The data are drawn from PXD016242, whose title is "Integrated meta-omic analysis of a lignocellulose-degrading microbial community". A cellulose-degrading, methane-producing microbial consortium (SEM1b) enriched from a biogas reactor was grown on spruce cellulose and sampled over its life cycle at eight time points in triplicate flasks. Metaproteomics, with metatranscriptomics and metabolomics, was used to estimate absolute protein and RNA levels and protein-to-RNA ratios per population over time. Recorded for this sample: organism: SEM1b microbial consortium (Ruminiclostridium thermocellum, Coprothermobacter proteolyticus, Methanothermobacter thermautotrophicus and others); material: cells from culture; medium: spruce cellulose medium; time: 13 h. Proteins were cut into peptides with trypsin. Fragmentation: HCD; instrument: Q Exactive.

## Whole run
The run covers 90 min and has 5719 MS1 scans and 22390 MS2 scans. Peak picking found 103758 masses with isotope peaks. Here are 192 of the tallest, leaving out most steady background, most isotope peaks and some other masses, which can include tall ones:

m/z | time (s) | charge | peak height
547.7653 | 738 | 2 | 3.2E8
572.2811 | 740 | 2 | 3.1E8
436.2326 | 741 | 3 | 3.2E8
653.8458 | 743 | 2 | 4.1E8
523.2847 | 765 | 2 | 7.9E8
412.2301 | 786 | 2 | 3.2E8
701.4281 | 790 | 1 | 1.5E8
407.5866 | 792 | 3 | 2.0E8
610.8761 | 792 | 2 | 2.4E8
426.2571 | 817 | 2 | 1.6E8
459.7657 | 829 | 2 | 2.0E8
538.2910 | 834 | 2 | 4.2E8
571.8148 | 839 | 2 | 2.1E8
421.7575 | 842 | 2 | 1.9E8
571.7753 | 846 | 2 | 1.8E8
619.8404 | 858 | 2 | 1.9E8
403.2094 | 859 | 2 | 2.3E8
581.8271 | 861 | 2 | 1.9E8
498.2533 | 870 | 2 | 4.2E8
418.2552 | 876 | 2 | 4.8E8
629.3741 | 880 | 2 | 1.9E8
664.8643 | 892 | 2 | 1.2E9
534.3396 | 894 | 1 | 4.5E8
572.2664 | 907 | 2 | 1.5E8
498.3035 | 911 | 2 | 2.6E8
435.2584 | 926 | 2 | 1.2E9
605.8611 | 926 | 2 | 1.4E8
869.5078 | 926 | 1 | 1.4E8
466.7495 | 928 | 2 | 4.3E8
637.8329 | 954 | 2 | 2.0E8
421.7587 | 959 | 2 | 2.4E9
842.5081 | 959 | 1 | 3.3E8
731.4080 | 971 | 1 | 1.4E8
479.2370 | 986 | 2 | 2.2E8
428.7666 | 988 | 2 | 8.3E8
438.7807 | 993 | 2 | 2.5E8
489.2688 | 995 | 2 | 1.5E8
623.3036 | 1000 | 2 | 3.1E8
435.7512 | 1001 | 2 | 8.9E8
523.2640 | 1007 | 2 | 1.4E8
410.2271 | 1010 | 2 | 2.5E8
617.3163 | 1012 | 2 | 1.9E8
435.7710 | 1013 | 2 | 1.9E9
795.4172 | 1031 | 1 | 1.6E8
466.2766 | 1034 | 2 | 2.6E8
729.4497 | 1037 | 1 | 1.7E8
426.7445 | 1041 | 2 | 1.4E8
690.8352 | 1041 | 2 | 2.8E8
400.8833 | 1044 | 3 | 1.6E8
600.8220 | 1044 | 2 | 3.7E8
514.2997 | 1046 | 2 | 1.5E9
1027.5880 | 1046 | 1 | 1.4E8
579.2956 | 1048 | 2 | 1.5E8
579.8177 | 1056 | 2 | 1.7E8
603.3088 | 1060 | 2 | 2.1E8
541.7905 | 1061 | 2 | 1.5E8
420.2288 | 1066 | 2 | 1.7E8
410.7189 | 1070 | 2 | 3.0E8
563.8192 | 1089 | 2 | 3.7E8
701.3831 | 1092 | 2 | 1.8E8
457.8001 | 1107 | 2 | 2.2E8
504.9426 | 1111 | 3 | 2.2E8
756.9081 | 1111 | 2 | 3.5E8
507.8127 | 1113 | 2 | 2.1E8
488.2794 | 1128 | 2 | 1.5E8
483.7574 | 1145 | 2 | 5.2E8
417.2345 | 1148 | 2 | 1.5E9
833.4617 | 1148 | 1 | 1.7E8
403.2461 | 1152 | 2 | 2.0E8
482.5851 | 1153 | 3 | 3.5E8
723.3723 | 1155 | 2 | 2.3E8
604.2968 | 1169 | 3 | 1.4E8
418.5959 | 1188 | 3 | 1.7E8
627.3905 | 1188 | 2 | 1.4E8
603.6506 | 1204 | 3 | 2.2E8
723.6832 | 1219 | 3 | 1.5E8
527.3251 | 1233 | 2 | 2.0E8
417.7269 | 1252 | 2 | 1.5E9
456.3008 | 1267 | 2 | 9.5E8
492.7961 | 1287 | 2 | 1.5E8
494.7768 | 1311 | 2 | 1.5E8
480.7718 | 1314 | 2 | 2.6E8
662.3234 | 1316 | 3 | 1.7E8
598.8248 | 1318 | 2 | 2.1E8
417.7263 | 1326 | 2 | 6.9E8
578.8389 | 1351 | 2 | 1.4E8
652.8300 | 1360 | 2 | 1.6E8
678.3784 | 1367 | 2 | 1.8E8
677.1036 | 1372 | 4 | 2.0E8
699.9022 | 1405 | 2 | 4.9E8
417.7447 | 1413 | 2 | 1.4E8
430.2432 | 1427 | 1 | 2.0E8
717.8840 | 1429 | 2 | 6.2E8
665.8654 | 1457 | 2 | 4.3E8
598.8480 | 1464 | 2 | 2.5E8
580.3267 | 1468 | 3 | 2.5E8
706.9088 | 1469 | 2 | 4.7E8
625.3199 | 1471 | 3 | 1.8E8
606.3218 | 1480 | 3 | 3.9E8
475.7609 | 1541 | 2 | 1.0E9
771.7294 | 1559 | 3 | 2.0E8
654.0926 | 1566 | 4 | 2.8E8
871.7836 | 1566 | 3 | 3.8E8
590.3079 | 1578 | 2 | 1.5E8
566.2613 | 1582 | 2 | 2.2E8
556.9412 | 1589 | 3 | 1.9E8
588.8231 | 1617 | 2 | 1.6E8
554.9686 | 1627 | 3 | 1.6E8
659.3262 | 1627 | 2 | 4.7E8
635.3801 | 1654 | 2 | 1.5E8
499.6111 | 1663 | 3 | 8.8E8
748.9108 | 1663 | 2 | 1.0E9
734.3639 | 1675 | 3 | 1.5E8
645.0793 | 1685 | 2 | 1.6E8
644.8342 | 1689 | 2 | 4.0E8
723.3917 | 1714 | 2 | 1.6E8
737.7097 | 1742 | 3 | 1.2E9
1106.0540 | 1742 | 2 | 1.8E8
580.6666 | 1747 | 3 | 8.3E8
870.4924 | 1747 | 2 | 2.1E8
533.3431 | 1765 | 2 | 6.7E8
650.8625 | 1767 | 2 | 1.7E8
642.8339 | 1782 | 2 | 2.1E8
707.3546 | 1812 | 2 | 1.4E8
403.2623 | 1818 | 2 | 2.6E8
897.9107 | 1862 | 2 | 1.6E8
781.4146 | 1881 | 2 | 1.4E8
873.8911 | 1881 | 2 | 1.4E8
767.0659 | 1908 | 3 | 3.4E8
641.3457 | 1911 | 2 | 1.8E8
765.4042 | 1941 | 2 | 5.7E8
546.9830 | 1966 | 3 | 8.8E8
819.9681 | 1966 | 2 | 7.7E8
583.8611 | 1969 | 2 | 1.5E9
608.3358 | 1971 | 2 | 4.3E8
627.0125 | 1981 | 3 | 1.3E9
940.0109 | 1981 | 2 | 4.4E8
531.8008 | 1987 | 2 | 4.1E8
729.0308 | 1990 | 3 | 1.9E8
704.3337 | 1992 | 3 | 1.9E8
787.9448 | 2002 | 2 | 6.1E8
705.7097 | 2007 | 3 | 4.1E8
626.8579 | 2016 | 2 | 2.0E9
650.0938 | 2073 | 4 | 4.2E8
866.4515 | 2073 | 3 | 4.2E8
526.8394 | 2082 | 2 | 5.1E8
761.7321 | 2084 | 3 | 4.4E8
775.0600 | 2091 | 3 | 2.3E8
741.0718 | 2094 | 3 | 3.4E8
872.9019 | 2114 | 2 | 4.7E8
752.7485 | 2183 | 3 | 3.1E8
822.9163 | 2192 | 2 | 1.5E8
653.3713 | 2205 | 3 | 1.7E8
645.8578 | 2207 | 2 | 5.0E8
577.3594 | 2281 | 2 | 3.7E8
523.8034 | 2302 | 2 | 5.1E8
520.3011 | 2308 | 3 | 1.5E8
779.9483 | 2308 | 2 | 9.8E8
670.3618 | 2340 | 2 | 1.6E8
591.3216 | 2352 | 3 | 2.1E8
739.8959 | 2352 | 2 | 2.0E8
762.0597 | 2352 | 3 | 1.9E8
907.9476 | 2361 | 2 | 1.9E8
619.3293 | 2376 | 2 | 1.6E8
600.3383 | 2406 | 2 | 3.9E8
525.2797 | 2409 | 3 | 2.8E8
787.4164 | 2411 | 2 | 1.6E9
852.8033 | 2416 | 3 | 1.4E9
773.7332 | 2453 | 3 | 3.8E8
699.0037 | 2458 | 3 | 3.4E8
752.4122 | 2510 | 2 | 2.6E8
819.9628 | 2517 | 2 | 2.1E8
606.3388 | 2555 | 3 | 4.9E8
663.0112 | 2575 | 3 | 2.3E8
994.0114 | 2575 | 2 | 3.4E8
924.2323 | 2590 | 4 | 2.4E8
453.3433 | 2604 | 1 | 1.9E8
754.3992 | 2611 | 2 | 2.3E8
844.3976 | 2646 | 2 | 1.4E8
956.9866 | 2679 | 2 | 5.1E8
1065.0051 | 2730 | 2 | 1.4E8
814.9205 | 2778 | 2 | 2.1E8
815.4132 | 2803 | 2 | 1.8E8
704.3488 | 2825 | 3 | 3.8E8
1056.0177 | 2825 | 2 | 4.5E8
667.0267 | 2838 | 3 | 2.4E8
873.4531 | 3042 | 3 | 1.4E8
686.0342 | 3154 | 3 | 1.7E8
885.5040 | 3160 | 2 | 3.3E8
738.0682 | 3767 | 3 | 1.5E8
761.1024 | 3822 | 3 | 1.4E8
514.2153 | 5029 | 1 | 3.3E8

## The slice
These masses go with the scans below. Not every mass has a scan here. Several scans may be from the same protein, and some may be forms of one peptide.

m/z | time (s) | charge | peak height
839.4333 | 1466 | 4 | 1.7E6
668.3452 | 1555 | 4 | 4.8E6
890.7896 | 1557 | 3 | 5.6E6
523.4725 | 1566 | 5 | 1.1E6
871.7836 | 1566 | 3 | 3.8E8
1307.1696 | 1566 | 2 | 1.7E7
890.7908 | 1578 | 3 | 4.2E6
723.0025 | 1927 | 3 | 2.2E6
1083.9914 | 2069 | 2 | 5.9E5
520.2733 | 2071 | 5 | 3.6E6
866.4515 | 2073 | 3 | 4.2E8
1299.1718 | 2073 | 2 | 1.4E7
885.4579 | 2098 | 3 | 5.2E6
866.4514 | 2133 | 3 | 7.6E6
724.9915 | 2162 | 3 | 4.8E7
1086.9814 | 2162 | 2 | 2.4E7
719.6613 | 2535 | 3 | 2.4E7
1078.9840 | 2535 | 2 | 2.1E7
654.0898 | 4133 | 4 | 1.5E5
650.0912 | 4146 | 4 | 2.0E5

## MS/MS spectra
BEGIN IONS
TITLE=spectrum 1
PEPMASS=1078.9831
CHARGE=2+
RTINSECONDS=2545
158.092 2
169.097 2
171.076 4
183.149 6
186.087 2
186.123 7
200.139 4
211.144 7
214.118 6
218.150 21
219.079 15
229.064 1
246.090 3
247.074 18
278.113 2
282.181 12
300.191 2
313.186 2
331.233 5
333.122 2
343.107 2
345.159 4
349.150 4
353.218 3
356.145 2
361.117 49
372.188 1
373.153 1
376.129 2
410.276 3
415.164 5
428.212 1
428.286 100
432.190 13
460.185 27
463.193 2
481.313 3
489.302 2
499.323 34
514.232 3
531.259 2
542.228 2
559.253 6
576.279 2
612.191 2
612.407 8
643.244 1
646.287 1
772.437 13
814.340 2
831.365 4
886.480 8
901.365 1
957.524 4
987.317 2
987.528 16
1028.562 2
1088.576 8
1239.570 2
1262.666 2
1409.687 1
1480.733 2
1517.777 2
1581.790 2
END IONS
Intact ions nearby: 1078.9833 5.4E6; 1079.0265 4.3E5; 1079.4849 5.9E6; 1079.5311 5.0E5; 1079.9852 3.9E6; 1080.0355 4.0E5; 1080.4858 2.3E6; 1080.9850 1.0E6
Assignments: 218.150 [y2+ +AK], 331.233 [y3+ +L], 428.286 [y4+ +P], 499.323 [y5+ +A], 612.407 [y6+ +L], 772.437 [y7+ +C[Carbamidomethyl]], 886.480 [y8+ +N], 987.528 [y9+ +T], 1088.576 [y10+ +T], 1239.570 [y11+ +C[Trioxidation]], 247.074 [b2+ +DM], 361.117 [b3+ +N], 460.185 [b4+ +V], 559.253 [b5+ +V], 646.287 [b6+ +S], 831.365 [b8+ +NA], 200.139 [y2-H2O+], 410.276 [y4-H2O+], 229.064 [b2-H2O+], 343.107 [b3-H2O+], 542.228 [b5-NH3+], 814.340 [b8-NH3+], 901.365 [b9-NH3+], 219.079 [a2+], 333.122 [a3+], 432.190 [a4+], 531.259 [a5+], 158.092 [int NA-CO], 169.097 [int AP], 183.149 [int PL-CO], 186.087 [int NA], 186.123 [int NV-CO], 211.144 [int PL], 214.118 [int NV], 246.090 [int MN], 282.181 [int LAP], 313.186 [int NVV], 345.159 [int MNV], 353.218 [int APLA], 372.188 [int VSNA], 376.129 [int TNC[Carbamidomethyl]]
Match: DMNVVSNASC[Trioxidation]TTNC[Carbamidomethyl]LAPLAK [highly likely]

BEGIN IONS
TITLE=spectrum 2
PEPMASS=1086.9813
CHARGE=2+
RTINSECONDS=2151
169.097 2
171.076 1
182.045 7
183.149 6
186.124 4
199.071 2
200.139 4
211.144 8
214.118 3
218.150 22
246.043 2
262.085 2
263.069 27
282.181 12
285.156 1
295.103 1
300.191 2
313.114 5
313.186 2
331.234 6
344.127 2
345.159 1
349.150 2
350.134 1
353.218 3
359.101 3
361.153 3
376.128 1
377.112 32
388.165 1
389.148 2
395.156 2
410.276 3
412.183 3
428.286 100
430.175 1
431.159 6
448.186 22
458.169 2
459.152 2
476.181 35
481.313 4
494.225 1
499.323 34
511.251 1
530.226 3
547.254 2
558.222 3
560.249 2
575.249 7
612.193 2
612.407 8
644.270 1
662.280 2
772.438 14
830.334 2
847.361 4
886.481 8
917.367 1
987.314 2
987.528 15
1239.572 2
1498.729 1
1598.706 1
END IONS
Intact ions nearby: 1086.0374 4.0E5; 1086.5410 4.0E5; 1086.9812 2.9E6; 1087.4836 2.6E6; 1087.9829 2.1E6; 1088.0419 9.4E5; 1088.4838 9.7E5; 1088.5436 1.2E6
Against scan 1, the neutral mass is about 16.00 Da heavier. Recurring here: that scan's y3+, y4+, y5+, y6+, y7+, y8+, y9+ and y11+. Shifted by that mass: scan 1's b2+ to 263.069, b3+ to 377.112, b4+ to 476.181, b5+ to 575.249, b6+ to 662.280.
Assignments: 218.150 [y2+ +AK], 331.234 [y3+ +L], 428.286 [y4+ +P], 499.323 [y5+ +A], 612.407 [y6+ +L], 772.438 [y7+ +C[Carbamidomethyl]], 886.481 [y8+ +N], 987.528 [y9+ +T], 1239.572 [y11+ +C[Trioxidation]T], 1598.706 [y15+], 263.069 [b2+ +DM[Oxidation]], 377.112 [b3+ +N], 476.181 [b4+ +V], 575.249 [b5+ +V], 662.280 [b6+ +S], 847.361 [b8+ +NA], 200.139 [y2-H2O+], 410.276 [y4-H2O+], 199.071 [b2-CH4SO+], 313.114 [b3-CH4SO+], 359.101 [b3-H2O+], 412.183 [b4-CH4SO+], 458.169 [b4-H2O+], 459.152 [b4-NH3+], 511.251 [b5-CH4SO+], 558.222 [b5-NH3+], 644.270 [b6-H2O+], 830.334 [b8-NH3+], 917.367 [b9-NH3+], 448.186 [a4+], 547.254 [a5+], 169.097 [int AP], 183.149 [int PL-CO], 186.124 [int NV-CO], 211.144 [int PL], 214.118 [int NV], 262.085 [int M[Oxidation]N], 282.181 [int LAP], 313.186 [int NVV], 345.159 [int C[Carbamidomethyl]LA], 353.218 [int APLA], 361.153 [int M[Oxidation]NV], 376.128 [int TNC[Carbamidomethyl]], 388.165 [int NC[Carbamidomethyl]L]
Match: DM[Oxidation]NVVSNASC[Trioxidation]TTNC[Carbamidomethyl]LAPLAK [highly likely]

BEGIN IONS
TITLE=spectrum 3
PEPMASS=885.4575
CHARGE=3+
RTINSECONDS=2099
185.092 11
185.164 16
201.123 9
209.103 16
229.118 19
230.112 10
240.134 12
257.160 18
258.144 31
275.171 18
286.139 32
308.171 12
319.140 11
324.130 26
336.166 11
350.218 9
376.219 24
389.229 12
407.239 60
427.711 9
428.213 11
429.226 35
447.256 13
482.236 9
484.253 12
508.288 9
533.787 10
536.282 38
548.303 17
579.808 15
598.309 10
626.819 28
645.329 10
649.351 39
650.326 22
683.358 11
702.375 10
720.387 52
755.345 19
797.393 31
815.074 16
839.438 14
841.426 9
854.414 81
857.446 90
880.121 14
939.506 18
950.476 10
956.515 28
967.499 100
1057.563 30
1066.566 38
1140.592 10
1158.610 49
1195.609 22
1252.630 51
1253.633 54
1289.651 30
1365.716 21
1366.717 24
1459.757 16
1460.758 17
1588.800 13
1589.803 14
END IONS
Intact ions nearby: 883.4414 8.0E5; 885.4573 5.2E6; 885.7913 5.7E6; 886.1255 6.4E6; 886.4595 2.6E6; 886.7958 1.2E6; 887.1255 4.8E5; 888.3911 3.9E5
Assignments: 275.171 [y2+ +QK], 376.219 [y3+ +T], 447.256 [y4+ +A], 548.303 [y5+ +T], 649.351 [y6+ +T], 720.387 [y7+ +A], 857.446 [y8+ +H], 429.226 [y8++], 956.515 [y9+ +V], 1057.563 [y10+ +T], 1158.610 [y11+ +T], 579.808 [y11++], 1289.651 [y12+ +M], 645.329 [y12++], 1459.757 [y14+ +GL], 1588.800 [y15+ +E], 407.239 [b3+ +VIH[Carbamidomethyl]], 536.282 [b4+ +E], 650.326 [b5+ +N], 797.393 [b6+ +F], 854.414 [b7+ +G], 427.711 [b7++], 967.499 [b8+ +I], 484.253 [b8++], 1066.566 [b9+ +V], 533.787 [b9++], 1195.609 [b10+ +E], 598.309 [b10++], 1252.630 [b11+ +G], 626.819 [b11++], 1365.716 [b12+ +L], 683.358 [b12++], 257.160 [y2-H2O+], 258.144 [y2-NH3+], 702.375 [y7-H2O+], 839.438 [y8-H2O+], 1140.592 [y11-H2O+], 389.229 [b3-H2O+], 950.476 [b8-NH3+], 185.164 [a2+], 508.288 [a4+], 939.506 [a8+], 201.123 [int TV], 209.103 [int HA], 229.118 [int VE], 230.112 [int TQ], 286.139 [int VEG], 308.171 [int IH[Carbamidomethyl]], 319.140 [int NFG], 324.130 [int H[Carbamidomethyl]E], 1253.633 [b11+ iso1], 1366.717 [b12+ iso1], 1460.758 [y14+ iso1], 1589.803 [y15+ iso1]
Match: VIH[Carbamidomethyl]ENFGIVEGLMTTVHATTATQK [more likely than not]

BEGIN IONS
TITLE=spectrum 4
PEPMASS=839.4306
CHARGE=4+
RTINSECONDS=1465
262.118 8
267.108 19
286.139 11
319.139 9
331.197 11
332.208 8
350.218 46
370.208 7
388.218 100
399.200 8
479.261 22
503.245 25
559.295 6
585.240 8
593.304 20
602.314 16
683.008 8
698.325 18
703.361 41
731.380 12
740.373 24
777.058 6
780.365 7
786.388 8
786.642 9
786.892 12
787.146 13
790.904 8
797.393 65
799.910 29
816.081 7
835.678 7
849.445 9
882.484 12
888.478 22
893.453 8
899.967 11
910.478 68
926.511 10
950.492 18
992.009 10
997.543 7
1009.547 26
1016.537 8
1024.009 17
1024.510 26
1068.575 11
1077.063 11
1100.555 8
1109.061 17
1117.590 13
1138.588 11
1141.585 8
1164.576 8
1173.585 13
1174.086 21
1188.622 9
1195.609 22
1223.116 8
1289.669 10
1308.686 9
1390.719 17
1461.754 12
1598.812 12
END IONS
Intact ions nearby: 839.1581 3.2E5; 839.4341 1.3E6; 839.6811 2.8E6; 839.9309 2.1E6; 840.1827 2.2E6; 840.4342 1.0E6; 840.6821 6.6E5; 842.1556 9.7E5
Assignments: 331.197 [y3+ +PSK], 388.218 [y4+ +G], 503.245 [y5+ +D], 602.314 [y6+ +V], 703.361 [y7+ +T], 888.478 [y8+ +K[Carbamidomethyl]], 1016.537 [y9+ +Q], 1117.590 [y10+ +T], 559.295 [y10++], 1188.622 [y11+ +A], 1289.669 [y12+ +T], 1390.719 [y13+ +T], 1461.754 [y14+ +A], 731.380 [y14++], 1598.812 [y15+ +H], 799.910 [y15++], 849.445 [y16++ +V], 899.967 [y17++ +T], 950.492 [y18++ +T], 1024.009 [y19++ +M[Oxidation]], 683.008 [y19+++], 1109.061 [y21++ +GL], 1173.585 [y22++ +E], 1223.116 [y23++ +V], 786.388 [y29++++], 350.218 [b3+ +VIH], 479.261 [b4+ +E], 593.304 [b5+ +N], 740.373 [b6+ +F], 797.393 [b7+ +G], 399.200 [b7++], 910.478 [b8+ +I], 1009.547 [b9+ +V], 1138.588 [b10+ +E], 1195.609 [b11+ +G], 1308.686 [b12+ +L], 370.208 [y4-H2O+], 1100.555 [y10-NH3+], 790.904 [y15-H2O++], 992.009 [y19-CH4SO++], 1077.063 [y21-CH4SO++], 1141.585 [y22-CH4SO++], 1164.576 [y22-H2O++], 332.208 [b3-H2O+], 780.365 [b7-NH3+], 893.453 [b8-NH3+], 1024.510 [b19-H2O++], 882.484 [a8+], 262.118 [int NF], 267.108 [int HE], 286.139 [int VEG], 319.139 [int NFG], 786.642 [y29++++ iso1], 786.892 [y29++++ iso2], 787.146 [y29++++ iso3], 1174.086 [y22++ iso1]
Match: VIHENFGIVEGLM[Oxidation]TTVHATTATQK[Carbamidomethyl]TVDGPSK [highly likely]

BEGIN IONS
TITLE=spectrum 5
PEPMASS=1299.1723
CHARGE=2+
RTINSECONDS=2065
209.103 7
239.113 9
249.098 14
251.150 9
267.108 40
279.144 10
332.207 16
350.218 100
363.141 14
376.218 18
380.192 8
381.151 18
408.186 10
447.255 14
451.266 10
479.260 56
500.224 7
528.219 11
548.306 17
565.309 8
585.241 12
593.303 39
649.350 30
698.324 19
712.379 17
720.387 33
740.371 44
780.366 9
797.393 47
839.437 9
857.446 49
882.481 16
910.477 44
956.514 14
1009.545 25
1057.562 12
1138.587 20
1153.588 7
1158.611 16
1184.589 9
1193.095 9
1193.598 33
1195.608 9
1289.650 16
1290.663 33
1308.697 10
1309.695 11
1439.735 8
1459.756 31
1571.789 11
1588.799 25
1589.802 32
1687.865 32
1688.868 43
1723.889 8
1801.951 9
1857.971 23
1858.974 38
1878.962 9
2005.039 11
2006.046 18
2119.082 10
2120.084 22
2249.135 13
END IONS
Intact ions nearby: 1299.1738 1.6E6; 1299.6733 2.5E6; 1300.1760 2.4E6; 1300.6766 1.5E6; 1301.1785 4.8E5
Against scan 4, this peptide measures about 757.36 Da lighter. Recurring here: that scan's b5+, b6+, b7+, b8+, b9+, b10+, b11+ and b12+.
Assignments: 376.218 [y3+ +TQK], 447.255 [y4+ +A], 548.306 [y5+ +T], 649.350 [y6+ +T], 720.387 [y7+ +A], 857.446 [y8+ +H], 956.514 [y9+ +V], 1057.562 [y10+ +T], 1158.611 [y11+ +T], 1289.650 [y12+ +M], 1459.756 [y14+ +GL], 1588.799 [y15+ +E], 1687.865 [y16+ +V], 1857.971 [y18+ +GI], 2005.039 [y19+ +F], 2119.082 [y20+ +N], 1193.095 [y22++ +HE], 350.218 [b3+ +VIH], 479.260 [b4+ +E], 593.303 [b5+ +N], 740.371 [b6+ +F], 797.393 [b7+ +G], 910.477 [b8+ +I], 1009.545 [b9+ +V], 1138.587 [b10+ +E], 1195.608 [b11+ +G], 1308.697 [b12+ +L], 1439.735 [b13+ +M], 839.437 [y8-H2O+], 1184.589 [y22-NH3++], 332.207 [b3-H2O+], 780.366 [b7-NH3+], 451.266 [a4+], 565.309 [a5+], 712.379 [a6+], 882.481 [a8+], 1290.663 [parent-NH3++], 209.103 [int HA], 239.113 [int HE-CO], 249.098 [int HE-H2O], 251.150 [int IH], 267.108 [int HE], 363.141 [int HEN-H2O], 380.192 [int IHE], 381.151 [int HEN], 528.219 [int HENF], 1309.695 [b12+ iso1], 1589.802 [y15+ iso1], 1688.868 [y16+ iso1], 1858.974 [y18+ iso1], 2006.046 [y19+ iso1], 2120.084 [y20+ iso1]
Match: VIHENFGIVEGLMTTVHATTATQK [almost certain]

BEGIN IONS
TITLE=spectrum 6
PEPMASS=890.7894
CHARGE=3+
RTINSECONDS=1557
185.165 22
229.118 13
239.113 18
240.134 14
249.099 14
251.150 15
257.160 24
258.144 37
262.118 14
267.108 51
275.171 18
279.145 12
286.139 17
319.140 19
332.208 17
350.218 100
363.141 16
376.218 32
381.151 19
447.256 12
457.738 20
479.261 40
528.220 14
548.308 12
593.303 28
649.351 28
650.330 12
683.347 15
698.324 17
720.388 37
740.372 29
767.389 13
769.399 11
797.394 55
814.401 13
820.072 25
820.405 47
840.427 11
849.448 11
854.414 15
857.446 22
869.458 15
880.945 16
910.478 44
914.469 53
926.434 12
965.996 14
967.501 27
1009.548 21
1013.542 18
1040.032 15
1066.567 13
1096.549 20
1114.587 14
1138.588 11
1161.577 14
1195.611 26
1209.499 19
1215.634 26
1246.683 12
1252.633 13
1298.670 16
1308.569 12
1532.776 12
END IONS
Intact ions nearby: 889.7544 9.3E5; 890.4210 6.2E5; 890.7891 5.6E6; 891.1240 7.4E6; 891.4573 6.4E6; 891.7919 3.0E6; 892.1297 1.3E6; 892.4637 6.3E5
Compared with scan 5, this peptide measures about 73.02 Da heavier. Recurring here: scan 5's b9+, b10+, b11+, y3+, y4+, y5+, y6+ and y7+. Moved by the same mass: scan 5's y14+ to 1532.776.
Assignments: 275.171 [y2+ +QK], 376.218 [y3+ +T], 447.256 [y4+ +A], 548.308 [y5+ +T], 649.351 [y6+ +T], 720.388 [y7+ +A], 914.469 [y8+ +H[Carbamidomethyl]], 457.738 [y8++], 1013.542 [y9+ +V], 1114.587 [y10+ +T], 1215.634 [y11+ +T], 1532.776 [y14+ +GLM[Oxidation]], 880.945 [y16++ +VE], 965.996 [y18++ +GI], 1096.549 [y20++ +NF], 820.072 [y22+++ +HE], 350.218 [b3+ +VIH], 479.261 [b4+ +E], 240.134 [b4++], 593.303 [b5+ +N], 740.372 [b6+ +F], 797.394 [b7+ +G], 910.478 [b8+ +I], 1009.548 [b9+ +V], 1138.588 [b10+ +E], 1195.611 [b11+ +G], 257.160 [y2-H2O+], 258.144 [y2-NH3+], 1298.670 [y12-CH4SO+], 332.208 [b3-H2O+], 820.405 [b15-H2O++], 185.165 [a2+], 769.399 [a7+], 869.458 [parent-CH4SO+++], 229.118 [int VE], 239.113 [int HE-CO], 249.099 [int HE-H2O], 251.150 [int IH], 262.118 [int NF], 267.108 [int HE], 286.139 [int VEG], 319.140 [int NFG], 363.141 [int HEN-H2O], 381.151 [int HEN], 528.220 [int HENF]
Match: VIHENFGIVEGLM[Oxidation]TTVH[Carbamidomethyl]ATTATQK [highly likely]

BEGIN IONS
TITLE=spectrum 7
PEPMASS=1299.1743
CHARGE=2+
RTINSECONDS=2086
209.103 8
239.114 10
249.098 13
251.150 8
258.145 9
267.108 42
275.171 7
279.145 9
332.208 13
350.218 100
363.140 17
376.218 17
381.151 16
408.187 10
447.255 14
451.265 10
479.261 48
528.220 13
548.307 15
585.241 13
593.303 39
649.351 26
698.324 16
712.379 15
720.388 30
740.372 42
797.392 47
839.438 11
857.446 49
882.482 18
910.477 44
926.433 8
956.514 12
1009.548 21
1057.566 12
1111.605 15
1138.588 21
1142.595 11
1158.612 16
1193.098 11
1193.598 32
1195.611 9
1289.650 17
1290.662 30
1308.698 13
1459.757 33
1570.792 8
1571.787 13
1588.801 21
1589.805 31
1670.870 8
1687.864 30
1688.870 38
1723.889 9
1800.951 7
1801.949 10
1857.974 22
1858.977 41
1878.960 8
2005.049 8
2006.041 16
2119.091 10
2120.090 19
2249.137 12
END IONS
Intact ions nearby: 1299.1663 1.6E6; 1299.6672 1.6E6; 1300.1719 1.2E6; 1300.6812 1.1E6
The same precursor as scan 5 and at about the same time. The peaks in common include scan 5's y12+, y14+, y15+, y16+, y18+, y19+, y20+ and y22++.
Assignments: 275.171 [y2+ +QK], 376.218 [y3+ +T], 447.255 [y4+ +A], 548.307 [y5+ +T], 649.351 [y6+ +T], 720.388 [y7+ +A], 857.446 [y8+ +H], 956.514 [y9+ +V], 1057.566 [y10+ +T], 1158.612 [y11+ +T], 1289.650 [y12+ +M], 1459.757 [y14+ +GL], 1588.801 [y15+ +E], 1687.864 [y16+ +V], 1800.951 [y17+ +I], 1857.974 [y18+ +G], 2005.049 [y19+ +F], 2119.091 [y20+ +N], 1193.098 [y22++ +HE], 350.218 [b3+ +VIH], 479.261 [b4+ +E], 593.303 [b5+ +N], 740.372 [b6+ +F], 797.392 [b7+ +G], 910.477 [b8+ +I], 1009.548 [b9+ +V], 1138.588 [b10+ +E], 1195.611 [b11+ +G], 1308.698 [b12+ +L], 258.145 [y2-NH3+], 839.438 [y8-H2O+], 1570.792 [y15-H2O+], 332.208 [b3-H2O+], 451.265 [a4+], 712.379 [a6+], 882.482 [a8+], 1290.662 [parent-NH3++], 209.103 [int HA], 239.114 [int HE-CO], 249.098 [int HE-H2O], 251.150 [int IH], 267.108 [int HE], 363.140 [int HEN-H2O], 381.151 [int HEN], 528.220 [int HENF], 1571.787 [y15-H2O+ iso1], 1589.805 [y15+ iso1], 1688.870 [y16+ iso1], 1801.949 [y17+ iso1], 1858.977 [y18+ iso1], 2006.041 [y19+ iso1], 2120.090 [y20+ iso1]
Match: VIHENFGIVEGLMTTVHATTATQK [almost certain]

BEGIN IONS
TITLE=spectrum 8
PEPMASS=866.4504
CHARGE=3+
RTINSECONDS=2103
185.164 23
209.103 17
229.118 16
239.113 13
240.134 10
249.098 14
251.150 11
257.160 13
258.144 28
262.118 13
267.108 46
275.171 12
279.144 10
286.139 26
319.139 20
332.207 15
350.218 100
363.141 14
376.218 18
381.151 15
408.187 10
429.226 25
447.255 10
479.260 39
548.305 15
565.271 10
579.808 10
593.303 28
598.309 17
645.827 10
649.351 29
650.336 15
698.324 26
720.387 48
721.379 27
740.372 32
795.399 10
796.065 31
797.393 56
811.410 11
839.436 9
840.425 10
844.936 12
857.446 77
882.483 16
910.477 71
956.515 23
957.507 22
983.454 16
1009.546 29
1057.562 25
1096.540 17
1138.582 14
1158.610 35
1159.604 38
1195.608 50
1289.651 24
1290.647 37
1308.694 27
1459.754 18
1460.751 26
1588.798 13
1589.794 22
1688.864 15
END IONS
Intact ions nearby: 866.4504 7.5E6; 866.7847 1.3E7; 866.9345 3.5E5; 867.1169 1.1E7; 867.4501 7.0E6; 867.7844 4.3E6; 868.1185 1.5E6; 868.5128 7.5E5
Same neutral mass as scan 5, at another charge. Recurring here: scan 5's y7+, y8+, y9+, y10+, y11+, y12+, y14+ and y15+.
Assignments: 275.171 [y2+ +QK], 376.218 [y3+ +T], 447.255 [y4+ +A], 548.305 [y5+ +T], 649.351 [y6+ +T], 720.387 [y7+ +A], 857.446 [y8+ +H], 429.226 [y8++], 956.515 [y9+ +V], 1057.562 [y10+ +T], 1158.610 [y11+ +T], 579.808 [y11++], 1289.651 [y12+ +M], 1459.754 [y14+ +GL], 1588.798 [y15+ +E], 350.218 [b3+ +VIH], 479.260 [b4+ +E], 240.134 [b4++], 593.303 [b5+ +N], 740.372 [b6+ +F], 797.393 [b7+ +G], 910.477 [b8+ +I], 1009.546 [b9+ +V], 1138.582 [b10+ +E], 1195.608 [b11+ +G], 598.309 [b11++], 1308.694 [b12+ +L], 257.160 [y2-H2O+], 258.144 [y2-NH3+], 839.436 [y8-H2O+], 840.425 [y8-NH3+], 721.379 [y14-H2O++], 332.207 [b3-H2O+], 185.164 [a2+], 882.483 [a8+], 209.103 [int HA], 229.118 [int VE], 239.113 [int HE-CO], 249.098 [int HE-H2O], 251.150 [int IH], 262.118 [int NF], 267.108 [int HE], 286.139 [int VEG], 319.139 [int NFG], 363.141 [int HEN-H2O], 381.151 [int HEN], 1159.604 [y11+ iso1], 1290.647 [y12+ iso1], 1460.751 [y14+ iso1], 1589.794 [y15+ iso1]
Match: VIHENFGIVEGLMTTVHATTATQK [almost certain]

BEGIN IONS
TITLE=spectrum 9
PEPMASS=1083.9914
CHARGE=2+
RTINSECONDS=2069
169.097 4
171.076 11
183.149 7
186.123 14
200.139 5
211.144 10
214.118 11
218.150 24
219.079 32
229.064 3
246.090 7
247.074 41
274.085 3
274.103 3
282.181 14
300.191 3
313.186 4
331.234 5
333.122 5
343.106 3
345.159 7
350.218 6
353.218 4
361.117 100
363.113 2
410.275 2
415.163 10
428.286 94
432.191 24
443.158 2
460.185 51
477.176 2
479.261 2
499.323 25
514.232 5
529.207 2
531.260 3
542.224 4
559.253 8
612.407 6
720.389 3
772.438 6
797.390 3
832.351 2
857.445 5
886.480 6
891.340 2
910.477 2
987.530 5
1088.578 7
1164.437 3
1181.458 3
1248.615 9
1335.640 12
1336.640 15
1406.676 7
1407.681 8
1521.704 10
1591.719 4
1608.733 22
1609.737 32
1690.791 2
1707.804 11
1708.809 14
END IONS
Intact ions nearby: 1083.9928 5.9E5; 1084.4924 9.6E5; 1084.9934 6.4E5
Relative to scan 1, the neutral mass is about 10.02 Da heavier. Recurring here: that scan's y3+, y4+, y5+, y6+, y7+, y8+, y9+ and y10+.
Assignments: 218.150 [y2+ +AK], 331.234 [y3+ +L], 428.286 [y4+ +P], 499.323 [y5+ +A], 612.407 [y6+ +L], 772.438 [y7+ +C[Carbamidomethyl]], 886.480 [y8+ +N], 987.530 [y9+ +T], 1088.578 [y10+ +T], 1248.615 [y11+ +C[Carbamidomethyl]], 1335.640 [y12+ +S], 1406.676 [y13+ +A], 1521.704 [y14+ +N[Deamidated]], 1608.733 [y15+ +S], 1707.804 [y16+ +V], 247.074 [b2+ +DM], 361.117 [b3+ +N], 460.185 [b4+ +V], 559.253 [b5+ +V], 832.351 [b8+ +SN[Deamidated]A], 200.139 [y2-H2O+], 410.275 [y4-H2O+], 1591.719 [y15-NH3+], 229.064 [b2-H2O+], 343.106 [b3-H2O+], 443.158 [b4-NH3+], 542.224 [b5-NH3+], 219.079 [a2+], 333.122 [a3+], 432.191 [a4+], 531.260 [a5+], 169.097 [int AP], 183.149 [int PL-CO], 186.123 [int NV-CO], 211.144 [int PL], 214.118 [int NV], 246.090 [int MN], 274.103 [int SN[Deamidated]A], 282.181 [int LAP], 313.186 [int NVV], 345.159 [int MNV], 353.218 [int APLA], 477.176 [int C[Carbamidomethyl]TTN], 1336.640 [y12+ iso1], 1407.681 [y13+ iso1], 1609.737 [y15+ iso1], 1708.809 [y16+ iso1]
Match: DMNVVSN[Deamidated]ASC[Carbamidomethyl]TTNC[Carbamidomethyl]LAPLAK [almost certain]

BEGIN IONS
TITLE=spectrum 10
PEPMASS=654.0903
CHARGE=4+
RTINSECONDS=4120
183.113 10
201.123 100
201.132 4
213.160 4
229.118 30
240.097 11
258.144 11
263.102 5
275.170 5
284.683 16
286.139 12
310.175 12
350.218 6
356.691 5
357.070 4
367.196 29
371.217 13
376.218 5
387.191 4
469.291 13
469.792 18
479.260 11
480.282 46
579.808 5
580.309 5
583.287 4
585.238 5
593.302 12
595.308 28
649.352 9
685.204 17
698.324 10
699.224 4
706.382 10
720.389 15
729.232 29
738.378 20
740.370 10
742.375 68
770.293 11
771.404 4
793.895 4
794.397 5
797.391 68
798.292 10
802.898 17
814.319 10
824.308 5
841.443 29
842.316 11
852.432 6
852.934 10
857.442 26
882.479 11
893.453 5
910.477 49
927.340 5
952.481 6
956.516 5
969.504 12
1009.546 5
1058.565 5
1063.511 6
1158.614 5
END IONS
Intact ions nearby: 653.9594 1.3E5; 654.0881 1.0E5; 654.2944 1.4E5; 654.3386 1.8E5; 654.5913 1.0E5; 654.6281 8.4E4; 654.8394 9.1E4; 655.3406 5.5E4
Compared with scan 6, this peptide measures about 57.01 Da lighter. Shared peaks include that scan's b6+, b7+, b8+, b9+, y2+, y3+, y6+ and y7+. Shifted by that mass, divided by the ion's charge: that scan's y8+ to 857.442, y9+ to 956.516, y11+ to 1158.614, y16++ to 852.432.
Assignments: 275.170 [y2+ +QK], 376.218 [y3+ +T], 649.352 [y6+ +TTA], 720.389 [y7+ +A], 857.442 [y8+ +H], 956.516 [y9+ +V], 1158.614 [y11+ +TT], 579.808 [y11++], 738.378 [y14++ +GLM[Oxidation]], 802.898 [y15++ +E], 852.432 [y16++ +V], 213.160 [b2+ +VI], 350.218 [b3+ +H], 479.260 [b4+ +E], 593.302 [b5+ +N], 740.370 [b6+ +F], 797.391 [b7+ +G], 910.477 [b8+ +I], 1009.546 [b9+ +V], 258.144 [y2-NH3+], 706.382 [y14-CH4SO++], 793.895 [y15-H2O++], 893.453 [b8-NH3+], 882.479 [a8+], 286.139 [int VEG], 580.309 [y11++ iso1], 794.397 [y15-H2O++ iso1], 852.934 [y16++ iso1]
Match: VIHENFGIVEGLM[Oxidation]TTVHATTATQK [almost certain]

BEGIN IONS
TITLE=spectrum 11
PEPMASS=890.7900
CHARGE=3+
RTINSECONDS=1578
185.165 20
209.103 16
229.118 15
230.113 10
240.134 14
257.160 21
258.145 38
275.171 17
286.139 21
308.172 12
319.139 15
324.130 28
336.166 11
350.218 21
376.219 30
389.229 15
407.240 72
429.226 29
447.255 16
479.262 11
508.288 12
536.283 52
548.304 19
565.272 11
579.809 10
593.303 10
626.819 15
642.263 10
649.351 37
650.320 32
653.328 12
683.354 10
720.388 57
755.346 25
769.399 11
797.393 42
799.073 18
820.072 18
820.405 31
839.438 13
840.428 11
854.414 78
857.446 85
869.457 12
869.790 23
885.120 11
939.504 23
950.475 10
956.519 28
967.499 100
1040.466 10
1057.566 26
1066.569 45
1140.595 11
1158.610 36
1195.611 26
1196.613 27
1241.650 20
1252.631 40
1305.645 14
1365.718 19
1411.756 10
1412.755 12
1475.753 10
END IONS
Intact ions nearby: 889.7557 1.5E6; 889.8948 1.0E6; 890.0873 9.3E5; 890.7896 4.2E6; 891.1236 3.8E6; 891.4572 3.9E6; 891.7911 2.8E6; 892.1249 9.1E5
Same precursor as scan 6 and at about the same time. A modification may sit on another residue here, which would move the fragments between the two sites. Shared peaks include scan 6's y2+, y3+, y4+, y5+, y6+, y7+ and y22+++.
Assignments: 275.171 [y2+ +QK], 376.219 [y3+ +T], 447.255 [y4+ +A], 548.304 [y5+ +T], 649.351 [y6+ +T], 720.388 [y7+ +A], 857.446 [y8+ +H], 429.226 [y8++], 956.519 [y9+ +V], 1057.566 [y10+ +T], 1158.610 [y11+ +T], 579.809 [y11++], 1305.645 [y12+ +M[Oxidation]], 653.328 [y12++], 1475.753 [y14+ +GL], 820.072 [y22+++], 407.240 [b3+ +VIH[Carbamidomethyl]], 536.283 [b4+ +E], 650.320 [b5+ +N], 797.393 [b6+ +F], 854.414 [b7+ +G], 967.499 [b8+ +I], 1066.569 [b9+ +V], 1195.611 [b10+ +E], 1252.631 [b11+ +G], 626.819 [b11++], 1365.718 [b12+ +L], 683.354 [b12++], 257.160 [y2-H2O+], 258.145 [y2-NH3+], 839.438 [y8-H2O+], 840.428 [y8-NH3+], 1140.595 [y11-H2O+], 1241.650 [y12-CH4SO+], 1411.756 [y14-CH4SO+], 389.229 [b3-H2O+], 950.475 [b8-NH3+], 185.165 [a2+], 508.288 [a4+], 769.399 [a6+], 939.504 [a8+], 869.457 [parent-CH4SO+++], 885.120 [parent-NH3+++], 209.103 [int HA], 229.118 [int VE], 230.113 [int TQ], 286.139 [int VEG], 308.172 [int IH[Carbamidomethyl]], 319.139 [int NFG], 324.130 [int H[Carbamidomethyl]E], 820.405 [y22+++ iso1], 869.790 [parent-CH4SO+++ iso1], 1196.613 [b10+ iso1], 1412.755 [y14-CH4SO+ iso1]
Match: VIH[Carbamidomethyl]ENFGIVEGLM[Oxidation]TTVHATTATQK [more likely than not]

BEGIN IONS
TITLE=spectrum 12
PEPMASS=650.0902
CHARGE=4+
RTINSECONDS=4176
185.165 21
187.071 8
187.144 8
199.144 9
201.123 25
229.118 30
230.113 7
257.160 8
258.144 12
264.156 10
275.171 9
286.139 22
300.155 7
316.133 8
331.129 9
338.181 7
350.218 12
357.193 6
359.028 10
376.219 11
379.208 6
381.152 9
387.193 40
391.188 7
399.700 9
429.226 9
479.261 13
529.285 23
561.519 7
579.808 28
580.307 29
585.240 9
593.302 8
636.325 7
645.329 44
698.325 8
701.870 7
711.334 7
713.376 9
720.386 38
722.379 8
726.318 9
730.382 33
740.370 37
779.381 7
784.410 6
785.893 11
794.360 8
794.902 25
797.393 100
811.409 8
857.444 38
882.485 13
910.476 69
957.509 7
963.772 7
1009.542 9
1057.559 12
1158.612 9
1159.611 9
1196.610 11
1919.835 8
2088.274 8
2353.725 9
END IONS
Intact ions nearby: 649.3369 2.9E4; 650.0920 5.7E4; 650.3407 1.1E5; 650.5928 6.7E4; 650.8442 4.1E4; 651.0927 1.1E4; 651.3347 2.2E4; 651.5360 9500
Same neutral mass as scan 5, at another charge, but 35 min later. Recurring here: scan 5's b7+, b8+, b9+, y3+, y7+, y8+, y10+ and y11+.
Assignments: 275.171 [y2+ +QK], 376.219 [y3+ +T], 720.386 [y7+], 857.444 [y8+ +H], 429.226 [y8++], 1057.559 [y10+ +TV], 529.285 [y10++], 1158.612 [y11+ +T], 579.808 [y11++], 645.329 [y12++ +M], 701.870 [y13++ +L], 730.382 [y14++ +G], 794.902 [y15++ +E], 350.218 [b3+ +VIH], 479.261 [b4+ +E], 593.302 [b5+ +N], 740.370 [b6+ +F], 797.393 [b7+ +G], 910.476 [b8+ +I], 1009.542 [b9+ +V], 257.160 [y2-H2O+], 258.144 [y2-NH3+], 636.325 [y12-H2O++], 785.893 [y15-H2O++], 779.381 [b7-H2O+], 185.165 [a2+], 882.485 [a8+], 187.071 [int EG], 201.123 [int TV], 229.118 [int VE], 230.113 [int TQ], 286.139 [int VEG], 300.155 [int EGL], 338.181 [int TVH], 381.152 [int HEN], 580.307 [y11++ iso1], 1159.611 [y11+ iso1]
Match: VIHENFGIVEGLMTTVHATTATQK [almost certain]

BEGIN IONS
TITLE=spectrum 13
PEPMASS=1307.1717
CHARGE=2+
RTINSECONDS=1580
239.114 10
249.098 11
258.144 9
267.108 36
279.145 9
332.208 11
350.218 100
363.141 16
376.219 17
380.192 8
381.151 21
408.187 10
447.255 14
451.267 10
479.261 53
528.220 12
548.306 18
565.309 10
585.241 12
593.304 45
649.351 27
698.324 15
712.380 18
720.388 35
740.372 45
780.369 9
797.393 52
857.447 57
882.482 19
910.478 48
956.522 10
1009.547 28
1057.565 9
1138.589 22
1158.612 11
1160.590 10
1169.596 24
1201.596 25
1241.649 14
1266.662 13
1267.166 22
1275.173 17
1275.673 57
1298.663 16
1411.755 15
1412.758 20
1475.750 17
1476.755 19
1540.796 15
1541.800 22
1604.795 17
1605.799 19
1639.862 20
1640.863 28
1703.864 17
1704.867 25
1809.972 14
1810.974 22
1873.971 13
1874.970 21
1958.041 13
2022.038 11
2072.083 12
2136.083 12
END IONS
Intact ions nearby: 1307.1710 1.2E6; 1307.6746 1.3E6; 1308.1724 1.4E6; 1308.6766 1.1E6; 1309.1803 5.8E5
The same neutral mass as scan 10, at another charge, but 42 min earlier. Shared peaks include that scan's b8+, b9+, y3+, y6+, y7+, y8+, y9+ and y11+.
Assignments: 376.219 [y3+ +TQK], 447.255 [y4+ +A], 548.306 [y5+ +T], 649.351 [y6+ +T], 720.388 [y7+ +A], 857.447 [y8+ +H], 956.522 [y9+ +V], 1057.565 [y10+ +T], 1158.612 [y11+ +T], 1475.750 [y14+ +GLM[Oxidation]], 1604.795 [y15+ +E], 1703.864 [y16+ +V], 1873.971 [y18+ +GI], 350.218 [b3+ +VIH], 479.261 [b4+ +E], 593.304 [b5+ +N], 740.372 [b6+ +F], 797.393 [b7+ +G], 910.478 [b8+ +I], 1009.547 [b9+ +V], 1138.589 [b10+ +E], 258.144 [y2-NH3+], 1241.649 [y12-CH4SO+], 1411.755 [y14-CH4SO+], 1540.796 [y15-CH4SO+], 1639.862 [y16-CH4SO+], 1809.972 [y18-CH4SO+], 332.208 [b3-H2O+], 780.369 [b7-NH3+], 451.267 [a4+], 565.309 [a5+], 712.380 [a6+], 882.482 [a8+], 1275.173 [parent-CH4SO++], 1298.663 [parent-NH3++], 239.114 [int HE-CO], 249.098 [int HE-H2O], 267.108 [int HE], 363.141 [int HEN-H2O], 380.192 [int IHE], 381.151 [int HEN], 528.220 [int HENF], 1412.758 [y14-CH4SO+ iso1], 1476.755 [y14+ iso1], 1541.800 [y15-CH4SO+ iso1], 1605.799 [y15+ iso1], 1640.863 [y16-CH4SO+ iso1], 1704.867 [y16+ iso1], 1810.974 [y18-CH4SO+ iso1], 1874.970 [y18+ iso1]
Match: VIHENFGIVEGLM[Oxidation]TTVHATTATQK [almost certain]

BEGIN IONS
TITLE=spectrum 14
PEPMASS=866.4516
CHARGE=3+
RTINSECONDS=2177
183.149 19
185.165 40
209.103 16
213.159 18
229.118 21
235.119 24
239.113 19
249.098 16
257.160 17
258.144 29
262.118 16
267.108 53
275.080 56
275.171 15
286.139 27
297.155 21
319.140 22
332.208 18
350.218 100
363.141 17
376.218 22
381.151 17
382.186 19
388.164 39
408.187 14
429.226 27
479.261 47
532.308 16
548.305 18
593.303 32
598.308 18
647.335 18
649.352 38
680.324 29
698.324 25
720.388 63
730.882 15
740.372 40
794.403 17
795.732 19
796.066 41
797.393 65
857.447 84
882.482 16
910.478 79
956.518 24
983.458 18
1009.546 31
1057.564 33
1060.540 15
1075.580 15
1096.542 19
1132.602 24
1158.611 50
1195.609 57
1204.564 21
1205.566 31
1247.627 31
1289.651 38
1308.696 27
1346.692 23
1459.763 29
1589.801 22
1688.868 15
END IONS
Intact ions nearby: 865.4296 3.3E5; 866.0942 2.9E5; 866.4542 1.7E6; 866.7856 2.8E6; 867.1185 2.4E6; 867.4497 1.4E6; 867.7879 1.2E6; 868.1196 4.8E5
Same neutral mass as scan 7, at another charge, but 2 min later. Shared peaks include that scan's y6+, y7+, y8+, y9+, y10+, y11+, y12+ and y14+.
Assignments: 275.171 [y2+ +QK], 376.218 [y3+ +T], 548.305 [y5+ +TA], 649.352 [y6+ +T], 720.388 [y7+ +A], 857.447 [y8+ +H], 429.226 [y8++], 956.518 [y9+ +V], 1057.564 [y10+ +T], 1158.611 [y11+ +T], 1289.651 [y12+ +M], 1459.763 [y14+ +GL], 795.732 [y22+++], 213.159 [b2+ +VI], 350.218 [b3+ +H], 479.261 [b4+ +E], 593.303 [b5+ +N], 297.155 [b5++], 740.372 [b6+ +F], 797.393 [b7+ +G], 910.478 [b8+ +I], 1009.546 [b9+ +V], 1195.609 [b11+ +EG], 598.308 [b11++], 1308.696 [b12+ +L], 257.160 [y2-H2O+], 258.144 [y2-NH3+], 332.208 [b3-H2O+], 185.165 [a2+], 882.482 [a8+], 209.103 [int HA], 229.118 [int VE], 239.113 [int HE-CO], 249.098 [int HE-H2O], 262.118 [int NF], 267.108 [int HE], 286.139 [int VEG], 319.140 [int NFG], 363.141 [int HEN-H2O], 381.151 [int HEN], 796.066 [y22+++ iso1]
Match: VIHENFGIVEGLMTTVHATTATQK [almost certain]
Probable second peptide in the scan: NC[Carbamidomethyl]IVDGPLAFDNAISK [z=2] - 275.080 [b2+], 388.164 [b3+], 532.308 [y5+], 647.335 [y6+], 794.403 [y7+], 1075.580 [y10+], 1132.602 [y11+], 1247.627 [y12+], 1346.692 [y13+]

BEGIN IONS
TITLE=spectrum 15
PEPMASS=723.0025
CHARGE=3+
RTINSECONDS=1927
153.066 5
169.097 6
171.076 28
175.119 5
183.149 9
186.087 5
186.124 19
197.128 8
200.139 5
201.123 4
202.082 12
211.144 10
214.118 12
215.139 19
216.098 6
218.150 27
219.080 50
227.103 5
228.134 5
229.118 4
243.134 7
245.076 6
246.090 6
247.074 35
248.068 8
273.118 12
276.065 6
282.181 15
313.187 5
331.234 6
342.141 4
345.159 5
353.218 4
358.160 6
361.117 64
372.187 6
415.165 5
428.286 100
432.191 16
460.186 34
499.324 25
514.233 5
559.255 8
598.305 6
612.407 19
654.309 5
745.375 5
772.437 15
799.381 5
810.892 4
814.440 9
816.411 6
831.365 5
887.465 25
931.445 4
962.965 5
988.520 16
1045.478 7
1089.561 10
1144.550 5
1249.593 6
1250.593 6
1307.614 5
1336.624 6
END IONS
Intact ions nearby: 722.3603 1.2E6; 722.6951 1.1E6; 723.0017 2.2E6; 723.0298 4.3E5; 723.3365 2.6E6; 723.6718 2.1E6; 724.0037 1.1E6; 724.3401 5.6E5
Same neutral mass as scan 9, at another charge, but 2 min earlier. A modification may sit on another residue here, which would move the fragments between the two sites. Shared peaks include that scan's b4+, b5+, y2+, y3+, y4+, y5+, y6+ and y7+.
Assignments: 218.150 [y2+ +AK], 331.234 [y3+ +L], 428.286 [y4+ +P], 499.324 [y5+ +A], 612.407 [y6+ +L], 772.437 [y7+ +C[Carbamidomethyl]], 887.465 [y8+ +N[Deamidated]], 988.520 [y9+ +T], 1089.561 [y10+ +T], 1249.593 [y11+ +C[Carbamidomethyl]], 1336.624 [y12+ +S], 247.074 [b2+ +DM], 361.117 [b3+ +N], 460.186 [b4+ +V], 559.255 [b5+ +V], 831.365 [b8+ +SNA], 200.139 [y2-H2O+], 201.123 [y2-NH3+], 219.080 [a2+], 432.191 [a4+], 169.097 [int AP], 183.149 [int PL-CO], 186.087 [int NA], 186.124 [int NV-CO], 202.082 [int SN], 211.144 [int PL], 214.118 [int NV], 246.090 [int MN], 248.068 [int SC[Carbamidomethyl]], 273.118 [int SNA], 276.065 [int N[Deamidated]C[Carbamidomethyl]], 282.181 [int LAP], 313.187 [int NVV], 345.159 [int MNV], 353.218 [int APLA], 372.187 [int VSNA], 1250.593 [y11+ iso1]
Match: DMNVVSNASC[Carbamidomethyl]TTN[Deamidated]C[Carbamidomethyl]LAPLAK [almost certain]

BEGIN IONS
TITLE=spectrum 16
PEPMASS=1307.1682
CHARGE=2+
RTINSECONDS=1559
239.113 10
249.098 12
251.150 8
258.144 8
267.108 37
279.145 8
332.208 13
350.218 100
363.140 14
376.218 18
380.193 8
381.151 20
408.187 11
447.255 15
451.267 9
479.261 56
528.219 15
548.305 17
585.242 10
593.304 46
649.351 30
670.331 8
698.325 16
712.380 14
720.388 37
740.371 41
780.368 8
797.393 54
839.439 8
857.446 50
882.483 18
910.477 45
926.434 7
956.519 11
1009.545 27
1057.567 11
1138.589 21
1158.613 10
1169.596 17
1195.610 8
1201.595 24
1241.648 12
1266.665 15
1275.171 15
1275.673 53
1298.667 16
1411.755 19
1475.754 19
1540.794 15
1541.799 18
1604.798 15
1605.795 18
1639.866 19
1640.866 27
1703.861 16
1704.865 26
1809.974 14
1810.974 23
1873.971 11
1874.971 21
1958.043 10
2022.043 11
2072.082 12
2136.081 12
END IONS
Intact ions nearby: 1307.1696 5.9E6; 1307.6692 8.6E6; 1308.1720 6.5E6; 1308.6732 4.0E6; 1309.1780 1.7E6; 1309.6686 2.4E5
The same precursor as scan 13 and at about the same time. The peaks in common include scan 13's y8+, y9+, y10+, y11+, y14+, y15+, y16+ and y18+.
Assignments: 376.218 [y3+ +TQK], 447.255 [y4+ +A], 548.305 [y5+ +T], 649.351 [y6+ +T], 720.388 [y7+ +A], 857.446 [y8+ +H], 956.519 [y9+ +V], 1057.567 [y10+ +T], 1158.613 [y11+ +T], 1475.754 [y14+ +GLM[Oxidation]], 1604.798 [y15+ +E], 1703.861 [y16+ +V], 1873.971 [y18+ +GI], 350.218 [b3+ +VIH], 479.261 [b4+ +E], 593.304 [b5+ +N], 740.371 [b6+ +F], 797.393 [b7+ +G], 910.477 [b8+ +I], 1009.545 [b9+ +V], 1138.589 [b10+ +E], 1195.610 [b11+ +G], 258.144 [y2-NH3+], 839.439 [y8-H2O+], 1241.648 [y12-CH4SO+], 1411.755 [y14-CH4SO+], 1540.794 [y15-CH4SO+], 1639.866 [y16-CH4SO+], 1809.974 [y18-CH4SO+], 332.208 [b3-H2O+], 780.368 [b7-NH3+], 451.267 [a4+], 712.380 [a6+], 882.483 [a8+], 1275.171 [parent-CH4SO++], 1298.667 [parent-NH3++], 239.113 [int HE-CO], 249.098 [int HE-H2O], 251.150 [int IH], 267.108 [int HE], 363.140 [int HEN-H2O], 380.193 [int IHE], 381.151 [int HEN], 528.219 [int HENF], 1541.799 [y15-CH4SO+ iso1], 1605.795 [y15+ iso1], 1640.866 [y16-CH4SO+ iso1], 1704.865 [y16+ iso1], 1810.974 [y18-CH4SO+ iso1], 1874.971 [y18+ iso1]
Match: VIHENFGIVEGLM[Oxidation]TTVHATTATQK [almost certain]

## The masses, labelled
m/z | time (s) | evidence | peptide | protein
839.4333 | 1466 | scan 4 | VIHENFGIVEGLM[Oxidation]TTVHATTATQK[Carbamidomethyl]TVDGPSK | Glyceraldehyde-3-phosphate dehydrogenase (A3DBP9)
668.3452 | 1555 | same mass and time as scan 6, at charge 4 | VIHENFGIVEGLM[Oxidation]TTVH[Carbamidomethyl]ATTATQK | Glyceraldehyde-3-phosphate dehydrogenase (A3DBP9)
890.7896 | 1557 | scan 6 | VIHENFGIVEGLM[Oxidation]TTVH[Carbamidomethyl]ATTATQK | Glyceraldehyde-3-phosphate dehydrogenase (A3DBP9)
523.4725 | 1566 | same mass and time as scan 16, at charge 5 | VIHENFGIVEGLM[Oxidation]TTVHATTATQK | Glyceraldehyde-3-phosphate dehydrogenase (A3DBP9)
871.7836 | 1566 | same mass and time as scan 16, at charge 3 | VIHENFGIVEGLM[Oxidation]TTVHATTATQK | Glyceraldehyde-3-phosphate dehydrogenase (A3DBP9)
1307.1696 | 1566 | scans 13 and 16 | VIHENFGIVEGLM[Oxidation]TTVHATTATQK | Glyceraldehyde-3-phosphate dehydrogenase (A3DBP9)
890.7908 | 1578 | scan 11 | VIH[Carbamidomethyl]ENFGIVEGLM[Oxidation]TTVHATTATQK (uncertain) | Glyceraldehyde-3-phosphate dehydrogenase (A3DBP9), if the peptide is right
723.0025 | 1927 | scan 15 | DMNVVSNASC[Carbamidomethyl]TTN[Deamidated]C[Carbamidomethyl]LAPLAK | Glyceraldehyde-3-phosphate dehydrogenase (A3DBP9)
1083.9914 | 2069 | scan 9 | DMNVVSN[Deamidated]ASC[Carbamidomethyl]TTNC[Carbamidomethyl]LAPLAK | Glyceraldehyde-3-phosphate dehydrogenase (A3DBP9)
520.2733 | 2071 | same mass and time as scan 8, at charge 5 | VIHENFGIVEGLMTTVHATTATQK | Glyceraldehyde-3-phosphate dehydrogenase (A3DBP9)
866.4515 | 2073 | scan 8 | VIHENFGIVEGLMTTVHATTATQK | Glyceraldehyde-3-phosphate dehydrogenase (A3DBP9)
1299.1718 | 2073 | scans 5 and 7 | VIHENFGIVEGLMTTVHATTATQK | Glyceraldehyde-3-phosphate dehydrogenase (A3DBP9)
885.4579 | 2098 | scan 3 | VIH[Carbamidomethyl]ENFGIVEGLMTTVHATTATQK (uncertain) | Glyceraldehyde-3-phosphate dehydrogenase (A3DBP9), if the peptide is right
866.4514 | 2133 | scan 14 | VIHENFGIVEGLMTTVHATTATQK | Glyceraldehyde-3-phosphate dehydrogenase (A3DBP9)
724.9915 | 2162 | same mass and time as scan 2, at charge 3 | DM[Oxidation]NVVSNASC[Trioxidation]TTNC[Carbamidomethyl]LAPLAK | Glyceraldehyde-3-phosphate dehydrogenase (A3DBP9)
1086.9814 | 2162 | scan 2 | DM[Oxidation]NVVSNASC[Trioxidation]TTNC[Carbamidomethyl]LAPLAK | Glyceraldehyde-3-phosphate dehydrogenase (A3DBP9)
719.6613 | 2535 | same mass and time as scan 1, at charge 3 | DMNVVSNASC[Trioxidation]TTNC[Carbamidomethyl]LAPLAK | Glyceraldehyde-3-phosphate dehydrogenase (A3DBP9)
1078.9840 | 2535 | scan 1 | DMNVVSNASC[Trioxidation]TTNC[Carbamidomethyl]LAPLAK | Glyceraldehyde-3-phosphate dehydrogenase (A3DBP9)
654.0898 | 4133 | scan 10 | VIHENFGIVEGLM[Oxidation]TTVHATTATQK | Glyceraldehyde-3-phosphate dehydrogenase (A3DBP9)
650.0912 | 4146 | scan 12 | VIHENFGIVEGLMTTVHATTATQK | Glyceraldehyde-3-phosphate dehydrogenase (A3DBP9)

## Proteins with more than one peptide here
- Scans 1, 2, 4, 5, 6, 7, 8, 9, 10, 12, 13, 14, 15 and 16: 3 peptides of Glyceraldehyde-3-phosphate dehydrogenase (Cthe_0137, A3DBP9, Acetivibrio thermocellus). These scans cover residues 142-192 of its 336 residues. Scans 3 and 11 may belong here too.